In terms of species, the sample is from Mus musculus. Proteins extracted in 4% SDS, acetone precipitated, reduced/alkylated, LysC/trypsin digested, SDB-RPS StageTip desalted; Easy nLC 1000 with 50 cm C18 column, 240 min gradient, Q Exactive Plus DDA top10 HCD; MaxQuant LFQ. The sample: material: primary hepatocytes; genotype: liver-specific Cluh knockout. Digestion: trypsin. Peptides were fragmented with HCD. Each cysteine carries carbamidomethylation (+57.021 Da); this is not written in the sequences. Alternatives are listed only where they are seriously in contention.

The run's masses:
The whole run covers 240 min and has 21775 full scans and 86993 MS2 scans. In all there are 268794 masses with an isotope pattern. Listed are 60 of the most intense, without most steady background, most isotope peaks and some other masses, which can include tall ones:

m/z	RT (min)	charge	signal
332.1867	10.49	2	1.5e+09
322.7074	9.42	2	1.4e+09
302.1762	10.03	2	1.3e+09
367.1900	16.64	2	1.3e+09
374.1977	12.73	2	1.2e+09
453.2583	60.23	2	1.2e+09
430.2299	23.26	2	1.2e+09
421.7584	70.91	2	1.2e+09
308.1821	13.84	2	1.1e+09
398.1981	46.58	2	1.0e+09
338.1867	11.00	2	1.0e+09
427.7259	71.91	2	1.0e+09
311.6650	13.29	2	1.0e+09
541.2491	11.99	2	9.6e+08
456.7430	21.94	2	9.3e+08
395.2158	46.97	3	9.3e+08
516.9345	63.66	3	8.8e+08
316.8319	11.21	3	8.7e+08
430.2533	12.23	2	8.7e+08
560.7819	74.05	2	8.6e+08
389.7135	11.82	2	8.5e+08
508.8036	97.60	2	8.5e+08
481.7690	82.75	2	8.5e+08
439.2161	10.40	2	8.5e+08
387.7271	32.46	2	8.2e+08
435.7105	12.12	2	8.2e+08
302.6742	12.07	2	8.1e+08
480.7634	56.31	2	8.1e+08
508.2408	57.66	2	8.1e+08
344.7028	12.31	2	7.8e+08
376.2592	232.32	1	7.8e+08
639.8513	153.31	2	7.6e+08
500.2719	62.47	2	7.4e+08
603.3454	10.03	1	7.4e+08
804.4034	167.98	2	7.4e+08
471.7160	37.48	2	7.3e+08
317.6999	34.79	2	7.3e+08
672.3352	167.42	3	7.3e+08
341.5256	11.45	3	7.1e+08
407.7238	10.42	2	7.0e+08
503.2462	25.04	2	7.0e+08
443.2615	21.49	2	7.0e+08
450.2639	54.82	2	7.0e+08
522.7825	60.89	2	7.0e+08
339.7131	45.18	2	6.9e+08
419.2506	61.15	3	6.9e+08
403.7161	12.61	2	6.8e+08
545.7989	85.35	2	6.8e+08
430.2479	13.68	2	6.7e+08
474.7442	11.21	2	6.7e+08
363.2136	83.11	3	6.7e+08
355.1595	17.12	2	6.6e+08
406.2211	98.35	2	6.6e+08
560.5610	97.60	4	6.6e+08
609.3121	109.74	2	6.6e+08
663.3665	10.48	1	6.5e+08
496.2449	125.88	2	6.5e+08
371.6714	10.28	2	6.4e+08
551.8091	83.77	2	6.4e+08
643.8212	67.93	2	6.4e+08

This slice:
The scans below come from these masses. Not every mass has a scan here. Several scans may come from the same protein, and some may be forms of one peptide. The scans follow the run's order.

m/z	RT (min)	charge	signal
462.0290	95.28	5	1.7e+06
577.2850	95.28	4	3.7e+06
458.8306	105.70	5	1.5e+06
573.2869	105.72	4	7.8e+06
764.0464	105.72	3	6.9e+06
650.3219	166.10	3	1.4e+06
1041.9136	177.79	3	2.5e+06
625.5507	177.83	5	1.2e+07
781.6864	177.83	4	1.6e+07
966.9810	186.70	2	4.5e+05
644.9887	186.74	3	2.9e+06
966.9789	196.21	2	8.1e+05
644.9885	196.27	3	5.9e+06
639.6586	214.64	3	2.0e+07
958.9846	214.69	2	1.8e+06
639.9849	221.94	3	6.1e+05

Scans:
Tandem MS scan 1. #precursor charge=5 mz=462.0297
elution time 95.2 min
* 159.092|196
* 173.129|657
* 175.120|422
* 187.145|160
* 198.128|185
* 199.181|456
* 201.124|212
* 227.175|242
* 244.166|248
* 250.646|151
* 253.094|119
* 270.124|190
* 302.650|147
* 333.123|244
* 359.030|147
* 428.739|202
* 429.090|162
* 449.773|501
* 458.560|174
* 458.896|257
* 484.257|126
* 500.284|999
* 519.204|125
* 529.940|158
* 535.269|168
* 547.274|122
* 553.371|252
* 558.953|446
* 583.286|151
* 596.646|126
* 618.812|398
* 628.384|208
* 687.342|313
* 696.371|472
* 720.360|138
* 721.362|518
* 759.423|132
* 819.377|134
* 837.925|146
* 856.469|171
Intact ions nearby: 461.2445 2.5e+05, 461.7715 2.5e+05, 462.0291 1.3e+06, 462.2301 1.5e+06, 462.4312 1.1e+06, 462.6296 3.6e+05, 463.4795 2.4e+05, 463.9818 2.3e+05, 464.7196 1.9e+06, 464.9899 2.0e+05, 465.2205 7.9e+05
Call: NAM(ox)WLSTIHHDQPMKPLDR (secure, 99%)
Ions assigned: 159.092 = imm. W; 173.129 = LS-28 internal; 175.120 = y1; 201.124 = LS internal; 250.646 = y4^2; 253.094 = HD internal; 333.123 = b3; 428.739 = y7^2; 458.560 = y11^3; 458.896 = y11^3 isotope; 484.257 = y8-17^2; 500.284 = y4; 519.204 = b4; 529.940 = y13^3; 558.953 = y14^3; 596.646 = y15^3; 618.812 = y10^2; 628.384 = y5; 687.342 = y11^2; 759.423 = y6; 837.925 = y14^2; 856.469 = y7

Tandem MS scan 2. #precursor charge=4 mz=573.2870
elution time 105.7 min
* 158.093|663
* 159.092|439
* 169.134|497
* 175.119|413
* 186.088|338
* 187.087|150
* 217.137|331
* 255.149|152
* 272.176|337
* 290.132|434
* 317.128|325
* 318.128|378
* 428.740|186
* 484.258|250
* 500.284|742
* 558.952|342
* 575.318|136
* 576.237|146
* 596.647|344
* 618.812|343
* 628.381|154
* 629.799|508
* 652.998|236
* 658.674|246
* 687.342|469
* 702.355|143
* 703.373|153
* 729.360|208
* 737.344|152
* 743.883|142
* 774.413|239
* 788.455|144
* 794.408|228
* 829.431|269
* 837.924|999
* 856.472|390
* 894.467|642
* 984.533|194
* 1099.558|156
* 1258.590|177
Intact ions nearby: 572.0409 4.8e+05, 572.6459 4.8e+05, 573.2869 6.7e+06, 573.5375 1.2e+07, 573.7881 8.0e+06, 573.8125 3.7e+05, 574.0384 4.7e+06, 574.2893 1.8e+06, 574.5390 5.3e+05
Against scan 1, this peptide measures about 15.99 Da lighter. Shared peaks include scan 1's y5, y7, y7^2, y10^2, y11^2, y14^2, y14^3 and y15^3. Shifted by that mass: scan 1's b3 to 317.128.
Call: NAMWLSTIHHDQPMKPLDR (secure, 99%)
Ions assigned: 158.093 = a2; 159.092 = imm. W; 175.119 = y1; 186.088 = b2; 290.132 = MW-28 internal; 317.128 = b3; 318.128 = MW internal; 428.740 = y7^2; 484.258 = y8-17^2; 500.284 = y4; 558.952 = y14^3; 596.647 = y15^3; 618.812 = y10^2; 628.381 = y5; 658.674 = y16^3; 687.342 = y11^2; 702.355 = y17^3; 743.883 = y12^2; 794.408 = y13^2; 837.924 = y14^2; 856.472 = y7; 894.467 = y15^2; 984.533 = y8; 1099.558 = y9

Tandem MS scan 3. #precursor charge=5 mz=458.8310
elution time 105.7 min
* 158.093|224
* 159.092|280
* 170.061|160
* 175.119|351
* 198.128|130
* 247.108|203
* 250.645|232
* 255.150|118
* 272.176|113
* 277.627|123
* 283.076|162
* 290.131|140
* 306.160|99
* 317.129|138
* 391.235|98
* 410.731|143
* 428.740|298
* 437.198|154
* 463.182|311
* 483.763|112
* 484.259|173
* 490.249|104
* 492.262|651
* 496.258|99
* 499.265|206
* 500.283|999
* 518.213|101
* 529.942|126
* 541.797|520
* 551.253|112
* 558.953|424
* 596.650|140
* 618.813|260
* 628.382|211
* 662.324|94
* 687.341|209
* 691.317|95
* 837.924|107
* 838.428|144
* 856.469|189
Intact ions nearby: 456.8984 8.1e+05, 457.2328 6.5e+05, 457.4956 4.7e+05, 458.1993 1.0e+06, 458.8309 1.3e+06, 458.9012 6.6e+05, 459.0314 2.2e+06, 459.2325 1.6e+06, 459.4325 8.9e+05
Same neutral mass as scan 2, in a different charge state and at about the same time. Shared peaks include that scan's y5, y7, y7^2, y10^2, y11^2, y14^2, y14^3 and y15^3.
Call: NAMWLSTIHHDQPMKPLDR (secure, 99%)
Ions assigned: 158.093 = a2; 159.092 = imm. W; 175.119 = y1; 250.645 = y4^2; 317.129 = b3; 428.740 = y7^2; 483.763 = y8-18^2; 484.259 = y8-17^2; 496.258 = y12^3; 500.283 = y4; 518.213 = HHDQ internal; 529.942 = y13^3; 558.953 = y14^3; 596.650 = y15^3; 618.813 = y10^2; 628.382 = y5; 687.341 = y11^2; 837.924 = y14^2; 838.428 = y14^2 isotope; 856.469 = y7

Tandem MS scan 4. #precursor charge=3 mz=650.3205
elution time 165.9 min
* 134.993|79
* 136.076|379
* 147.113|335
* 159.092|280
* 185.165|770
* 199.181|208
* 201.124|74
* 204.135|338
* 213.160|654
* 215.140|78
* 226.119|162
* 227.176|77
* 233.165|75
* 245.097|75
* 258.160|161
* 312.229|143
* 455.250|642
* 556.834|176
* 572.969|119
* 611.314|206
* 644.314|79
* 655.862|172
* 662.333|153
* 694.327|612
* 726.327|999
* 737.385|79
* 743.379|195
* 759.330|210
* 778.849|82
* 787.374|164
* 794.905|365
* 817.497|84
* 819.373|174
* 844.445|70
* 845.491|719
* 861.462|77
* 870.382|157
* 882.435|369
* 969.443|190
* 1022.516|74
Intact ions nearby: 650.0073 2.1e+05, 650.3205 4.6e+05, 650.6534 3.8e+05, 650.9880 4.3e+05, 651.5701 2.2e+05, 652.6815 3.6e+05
Call: VLVWPM(ox)EFSHWM(ox)NIK (probable, 90%)
Ions assigned: 147.113 = y1; 159.092 = imm. W; 185.165 = a2; 213.160 = b2; 312.229 = b3; 644.314 = precursor-18^3; 694.327 = y11-64^2; 726.327 = y11^2; 787.374 = y12-64^2; 819.373 = y12^2

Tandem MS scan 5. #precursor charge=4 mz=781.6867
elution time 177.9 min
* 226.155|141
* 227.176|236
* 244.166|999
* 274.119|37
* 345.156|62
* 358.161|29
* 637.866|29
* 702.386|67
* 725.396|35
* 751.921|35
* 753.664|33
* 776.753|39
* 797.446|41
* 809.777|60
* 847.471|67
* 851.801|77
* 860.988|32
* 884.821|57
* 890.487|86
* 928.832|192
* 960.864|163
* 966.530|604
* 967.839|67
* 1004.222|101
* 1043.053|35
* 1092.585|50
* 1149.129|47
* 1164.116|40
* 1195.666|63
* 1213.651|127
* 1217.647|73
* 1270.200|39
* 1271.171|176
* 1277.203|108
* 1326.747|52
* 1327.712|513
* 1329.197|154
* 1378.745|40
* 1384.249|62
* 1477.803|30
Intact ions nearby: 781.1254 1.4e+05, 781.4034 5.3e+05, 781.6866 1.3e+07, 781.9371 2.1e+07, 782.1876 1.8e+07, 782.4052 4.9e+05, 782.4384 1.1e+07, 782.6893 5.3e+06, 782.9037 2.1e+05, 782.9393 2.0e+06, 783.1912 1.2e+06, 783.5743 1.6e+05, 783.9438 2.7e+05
Call: IILDELVQRGHEVTVLRPSAYYVLDPK (secure, 99%)
Ions assigned: 226.155 = y2-18; 227.176 = b2; 244.166 = y2; 358.161 = LDE internal; 637.866 = b11^2; 702.386 = b12^2; 751.921 = b13^2; 776.753 = y20^3; 797.446 = b21^3; 809.777 = y21^3; 847.471 = y22^3; 851.801 = b22^3; 860.988 = y15^2; 884.821 = b23^3; 890.487 = y23^3; 928.832 = y24^3; 960.864 = b25^3; 966.530 = y25^3; 1004.222 = y26^3; 1195.666 = b21^2; 1277.203 = b22^2

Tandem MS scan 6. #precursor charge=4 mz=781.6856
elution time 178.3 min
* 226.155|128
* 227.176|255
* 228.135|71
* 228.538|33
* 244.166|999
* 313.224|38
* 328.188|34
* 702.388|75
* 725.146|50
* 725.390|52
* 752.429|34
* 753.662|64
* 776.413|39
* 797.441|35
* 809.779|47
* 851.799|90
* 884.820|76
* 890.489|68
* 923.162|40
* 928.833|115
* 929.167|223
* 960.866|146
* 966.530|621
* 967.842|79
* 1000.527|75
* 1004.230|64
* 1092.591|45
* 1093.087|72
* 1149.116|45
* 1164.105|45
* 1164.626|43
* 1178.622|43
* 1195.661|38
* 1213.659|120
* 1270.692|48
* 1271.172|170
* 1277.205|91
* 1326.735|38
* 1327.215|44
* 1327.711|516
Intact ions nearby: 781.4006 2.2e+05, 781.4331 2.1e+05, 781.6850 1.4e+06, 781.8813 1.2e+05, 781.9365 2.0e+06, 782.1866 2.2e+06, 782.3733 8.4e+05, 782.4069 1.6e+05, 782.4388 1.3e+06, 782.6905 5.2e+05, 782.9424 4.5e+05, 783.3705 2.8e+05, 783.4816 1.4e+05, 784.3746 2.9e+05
The same precursor as scan 5 and at about the same time. Recurring here: that scan's b23^3, b25^3, y2, y21^3, y23^3, y24^3, y25^3 and y26^3.
Call: IILDELVQRGHEVTVLRPSAYYVLDPK (probable, 90%)
Ions assigned: 226.155 = y2-18; 227.176 = b2; 228.135 = VQ internal; 244.166 = y2; 328.188 = VLD internal; 702.388 = b12^2; 725.146 = y25^4; 797.441 = b21^3; 809.779 = y21^3; 851.799 = b22^3; 884.820 = b23^3; 890.489 = y23^3; 928.833 = y24^3; 929.167 = y24^3 isotope; 960.866 = b25^3; 966.530 = y25^3; 1004.230 = y26^3; 1164.626 = y20^2; 1195.661 = b21^2; 1270.692 = y22^2; 1277.205 = b22^2; 1326.735 = b23^2

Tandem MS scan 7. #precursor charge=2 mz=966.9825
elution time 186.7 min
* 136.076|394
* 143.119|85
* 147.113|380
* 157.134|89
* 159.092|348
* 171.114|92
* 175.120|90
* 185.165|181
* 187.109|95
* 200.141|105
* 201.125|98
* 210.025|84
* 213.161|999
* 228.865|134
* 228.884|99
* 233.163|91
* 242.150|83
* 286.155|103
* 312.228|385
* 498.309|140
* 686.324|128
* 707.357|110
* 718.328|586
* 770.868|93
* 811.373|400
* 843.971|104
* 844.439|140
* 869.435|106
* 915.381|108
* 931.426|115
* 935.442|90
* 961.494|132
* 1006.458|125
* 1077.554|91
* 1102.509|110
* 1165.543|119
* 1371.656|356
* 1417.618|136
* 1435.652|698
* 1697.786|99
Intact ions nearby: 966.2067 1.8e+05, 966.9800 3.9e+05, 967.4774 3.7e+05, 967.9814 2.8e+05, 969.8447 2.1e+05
Compared with scan 4, the neutral mass is about 15.99 Da lighter. Shared peaks include that scan's b2, b3 and y1. Moved by the same mass, divided by the ion's charge: scan 4's y11^2 to 718.328, y12^2 to 811.373.
Call: VLVWPMEFSHWM(ox)NIK (probable, 85%) or something unlisted (outside chance, 15%)
Ions assigned: 147.113 = y1; 159.092 = imm. W; 185.165 = a2; 213.161 = b2; 286.155 = VW internal; 312.228 = b3; 498.309 = b4; 707.357 = y5; 718.328 = y11^2; 811.373 = y12^2; 1371.656 = y11-64; 1435.652 = y11

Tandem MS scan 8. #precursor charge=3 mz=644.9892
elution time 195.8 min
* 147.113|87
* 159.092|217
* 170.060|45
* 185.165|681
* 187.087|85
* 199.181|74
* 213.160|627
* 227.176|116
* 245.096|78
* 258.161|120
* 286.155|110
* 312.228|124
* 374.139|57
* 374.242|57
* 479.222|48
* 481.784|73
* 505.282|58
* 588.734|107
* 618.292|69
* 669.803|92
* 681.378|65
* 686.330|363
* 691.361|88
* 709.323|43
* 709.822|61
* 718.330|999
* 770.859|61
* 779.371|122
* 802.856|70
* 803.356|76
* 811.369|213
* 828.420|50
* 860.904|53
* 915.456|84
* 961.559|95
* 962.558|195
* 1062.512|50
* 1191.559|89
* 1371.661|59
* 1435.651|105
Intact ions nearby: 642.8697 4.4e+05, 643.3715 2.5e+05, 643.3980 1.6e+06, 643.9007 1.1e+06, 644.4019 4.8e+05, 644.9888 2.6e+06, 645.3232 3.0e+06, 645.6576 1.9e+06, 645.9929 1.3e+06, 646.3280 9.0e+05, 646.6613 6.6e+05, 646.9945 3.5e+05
The same neutral mass as scan 7, in a different charge state, but 9 min later. A modification may sit on another residue here, which would move the fragments between the two sites. Shared peaks include scan 7's b2, b3, y1, y11, y11^2 and y12^2.
Call: VLVWPM(ox)EFSHWMNIK (secure, 99%)
Ions assigned: 147.113 = y1; 159.092 = imm. W; 185.165 = a2; 213.160 = b2; 245.096 = PM(ox) internal; 258.161 = VW-28 internal; 286.155 = VW internal; 312.228 = b3; 374.139 = PM(ox)E internal; 374.242 = y3; 505.282 = y4; 669.803 = y10^2; 686.330 = y11-64^2; 691.361 = y5; 709.323 = y11-18^2; 709.822 = y11-17^2; 718.330 = y11^2; 779.371 = y12-64^2; 802.856 = y12-17^2; 803.356 = y12-17^2 isotope; 811.369 = y12^2; 828.420 = y6; 860.904 = y13^2; 915.456 = y7; 1062.512 = y8; 1191.559 = y9; 1371.661 = y11-64; 1435.651 = y11

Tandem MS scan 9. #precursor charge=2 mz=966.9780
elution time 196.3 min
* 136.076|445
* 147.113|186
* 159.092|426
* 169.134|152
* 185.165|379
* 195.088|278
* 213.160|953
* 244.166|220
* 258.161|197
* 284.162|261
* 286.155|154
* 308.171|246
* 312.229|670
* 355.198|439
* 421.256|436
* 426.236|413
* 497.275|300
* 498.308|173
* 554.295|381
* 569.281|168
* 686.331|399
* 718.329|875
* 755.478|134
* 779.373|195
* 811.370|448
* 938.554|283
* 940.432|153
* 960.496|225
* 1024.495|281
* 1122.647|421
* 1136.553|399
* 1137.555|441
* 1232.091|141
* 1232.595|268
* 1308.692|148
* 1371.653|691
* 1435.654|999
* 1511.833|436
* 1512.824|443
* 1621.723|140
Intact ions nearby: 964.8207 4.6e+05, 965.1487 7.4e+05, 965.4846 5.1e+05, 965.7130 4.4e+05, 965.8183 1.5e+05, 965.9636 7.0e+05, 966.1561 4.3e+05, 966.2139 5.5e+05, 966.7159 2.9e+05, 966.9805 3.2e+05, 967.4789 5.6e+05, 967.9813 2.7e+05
The same neutral mass as scan 8, in a different charge state. A modification may sit on another residue here, which would move the fragments between the two sites. Shared peaks include scan 8's b2, b3, y1, y11, y11^2 and y12^2.
Call: VLVWPMEFSHWM(ox)NIK (favoured, 70%) or VLVWPM(ox)EFSHWMNIK (outside chance, 20%)
Ions assigned for the first candidate: 147.113 = y1; 159.092 = imm. W; 185.165 = a2; 213.160 = b2; 312.229 = b3; 498.308 = b4; 686.331 = y11-64^2; 718.329 = y11^2; 779.373 = y12-64^2; 811.370 = y12^2; 1371.653 = y11-64; 1435.654 = y11; 1621.723 = y12

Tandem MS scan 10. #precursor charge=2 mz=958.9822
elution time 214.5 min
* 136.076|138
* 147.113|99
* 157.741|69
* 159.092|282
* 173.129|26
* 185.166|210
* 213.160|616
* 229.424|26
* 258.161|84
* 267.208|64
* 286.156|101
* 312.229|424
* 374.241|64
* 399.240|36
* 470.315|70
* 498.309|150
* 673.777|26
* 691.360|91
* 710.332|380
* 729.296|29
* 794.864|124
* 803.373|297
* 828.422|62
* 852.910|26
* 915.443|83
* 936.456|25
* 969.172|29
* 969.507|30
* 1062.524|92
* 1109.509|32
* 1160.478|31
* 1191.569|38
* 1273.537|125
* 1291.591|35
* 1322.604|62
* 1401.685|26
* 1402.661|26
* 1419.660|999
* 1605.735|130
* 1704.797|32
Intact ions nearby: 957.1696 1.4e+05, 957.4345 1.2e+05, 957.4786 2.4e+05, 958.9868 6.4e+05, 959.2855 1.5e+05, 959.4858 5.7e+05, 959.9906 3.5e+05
Against scan 8, the neutral mass is about 16.00 Da lighter. The peaks in common include scan 8's b3, y1, y3, y5, y6, y7, y8 and y9. Shifted by that mass, divided by the ion's charge: scan 8's y11 to 1419.660, y11^2 to 710.332, y12^2 to 803.373, y13^2 to 852.910.
Call: VLVWPMEFSHWMNIK (secure, 99%)
Ions assigned: 147.113 = y1; 159.092 = imm. W; 185.166 = a2; 213.160 = b2; 258.161 = VW-28 internal; 286.156 = VW internal; 312.229 = b3; 374.241 = y3; 399.240 = LVW internal; 470.315 = a4; 498.309 = b4; 691.360 = y5; 710.332 = y11^2; 794.864 = y12-17^2; 803.373 = y12^2; 828.422 = y6; 852.910 = y13^2; 915.443 = y7; 1062.524 = y8; 1191.569 = y9; 1322.604 = y10; 1419.660 = y11; 1605.735 = y12; 1704.797 = y13

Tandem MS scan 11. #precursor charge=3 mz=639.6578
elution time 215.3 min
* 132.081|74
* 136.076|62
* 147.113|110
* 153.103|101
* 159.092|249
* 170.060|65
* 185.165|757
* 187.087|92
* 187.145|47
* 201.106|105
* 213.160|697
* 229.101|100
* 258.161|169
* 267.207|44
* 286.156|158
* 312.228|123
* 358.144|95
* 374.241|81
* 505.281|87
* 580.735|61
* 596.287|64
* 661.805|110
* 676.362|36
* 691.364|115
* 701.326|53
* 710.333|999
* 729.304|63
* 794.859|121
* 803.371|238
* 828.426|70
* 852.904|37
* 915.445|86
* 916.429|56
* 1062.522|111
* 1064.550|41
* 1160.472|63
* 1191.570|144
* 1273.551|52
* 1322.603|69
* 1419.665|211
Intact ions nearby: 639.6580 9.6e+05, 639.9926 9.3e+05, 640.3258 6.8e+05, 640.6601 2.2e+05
The same neutral mass as scan 10, in a different charge state. Recurring here: that scan's y7, y8, y9, y10, y11, y11^2, y12^2 and y13^2.
Call: VLVWPMEFSHWMNIK (secure, 99%)
Ions assigned: 147.113 = y1; 159.092 = imm. W; 185.165 = a2; 201.106 = PM-28 internal; 213.160 = b2; 229.101 = PM internal; 258.161 = VW-28 internal; 286.156 = VW internal; 312.228 = b3; 358.144 = PME internal; 374.241 = y3; 505.281 = y4; 596.287 = y9^2; 661.805 = y10^2; 691.364 = y5; 701.326 = y11-18^2; 710.333 = y11^2; 729.304 = PMEFSH internal; 794.859 = y12-17^2; 803.371 = y12^2; 828.426 = y6; 852.904 = y13^2; 915.445 = y7; 1062.522 = y8; 1191.570 = y9; 1322.603 = y10; 1419.665 = y11

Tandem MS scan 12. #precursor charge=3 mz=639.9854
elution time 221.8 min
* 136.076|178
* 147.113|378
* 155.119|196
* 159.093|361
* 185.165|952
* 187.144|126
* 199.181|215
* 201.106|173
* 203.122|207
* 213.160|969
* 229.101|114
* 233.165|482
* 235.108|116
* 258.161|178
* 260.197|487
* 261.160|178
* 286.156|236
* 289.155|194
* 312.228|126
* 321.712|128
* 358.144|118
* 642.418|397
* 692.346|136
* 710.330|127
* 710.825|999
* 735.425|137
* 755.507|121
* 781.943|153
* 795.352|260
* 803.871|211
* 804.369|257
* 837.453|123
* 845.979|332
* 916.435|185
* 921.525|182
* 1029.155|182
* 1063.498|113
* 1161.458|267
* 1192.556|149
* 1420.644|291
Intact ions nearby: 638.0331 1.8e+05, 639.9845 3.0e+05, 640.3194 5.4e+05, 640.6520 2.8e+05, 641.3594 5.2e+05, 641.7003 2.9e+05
Against scan 11, the neutral mass is about 0.98 Da heavier. The peaks in common include scan 11's b2, b3 and y1. Shifted by that mass: scan 11's y5 to 692.346, y7 to 916.435, y8 to 1063.498, y9 to 1192.556, y11 to 1420.644.
Call: VLVWPMEFSHWMN(deam)IK (secure, 98%)
Ions assigned: 147.113 = y1; 159.093 = imm. W; 185.165 = a2; 201.106 = PM-28 internal; 213.160 = b2; 229.101 = PM internal; 235.108 = FS internal; 258.161 = VW-28 internal; 260.197 = y2; 286.156 = VW internal; 312.228 = b3; 358.144 = PME internal; 692.346 = y5; 710.825 = y11^2; 795.352 = y12-17^2; 803.871 = y12^2; 804.369 = y12^2 isotope; 916.435 = y7; 1063.498 = y8; 1192.556 = y9; 1420.644 = y11

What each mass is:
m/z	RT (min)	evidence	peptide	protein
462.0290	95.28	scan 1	NAM(ox)WLSTIHHDQPMKPLDR	a variant or close relative of Ugt2b17
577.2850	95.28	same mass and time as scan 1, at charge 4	NAM(ox)WLSTIHHDQPMKPLDR	a variant or close relative of Ugt2b17
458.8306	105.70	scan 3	NAMWLSTIHHDQPMKPLDR	a variant or close relative of Ugt2b17
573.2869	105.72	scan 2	NAMWLSTIHHDQPMKPLDR	a variant or close relative of Ugt2b17
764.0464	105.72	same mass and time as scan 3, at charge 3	NAMWLSTIHHDQPMKPLDR	a variant or close relative of Ugt2b17
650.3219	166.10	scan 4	VLVWPM(ox)EFSHWM(ox)NIK	Ugt2b17
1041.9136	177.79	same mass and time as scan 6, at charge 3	IILDELVQRGHEVTVLRPSAYYVLDPK	Ugt2b17
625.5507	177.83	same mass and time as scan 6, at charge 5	IILDELVQRGHEVTVLRPSAYYVLDPK	Ugt2b17
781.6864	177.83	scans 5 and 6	IILDELVQRGHEVTVLRPSAYYVLDPK	Ugt2b17
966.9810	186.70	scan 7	VLVWPMEFSHWM(ox)NIK	Ugt2b17
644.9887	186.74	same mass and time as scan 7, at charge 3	VLVWPMEFSHWM(ox)NIK	Ugt2b17
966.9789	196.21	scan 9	VLVWPMEFSHWM(ox)NIK (site uncertain)	Ugt2b17
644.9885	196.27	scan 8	VLVWPM(ox)EFSHWMNIK	Ugt2b17
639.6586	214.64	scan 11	VLVWPMEFSHWMNIK	Ugt2b17
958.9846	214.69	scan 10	VLVWPMEFSHWMNIK	Ugt2b17
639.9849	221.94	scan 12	VLVWPMEFSHWMN(deam)IK	Ugt2b17

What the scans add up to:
- Scans 1, 2, 3, 4, 5, 6, 7, 8, 9, 10, 11 and 12: 3 peptides of UDP-glucuronosyltransferase 2B17 (Ugt2b17, P17717) or of its close relatives.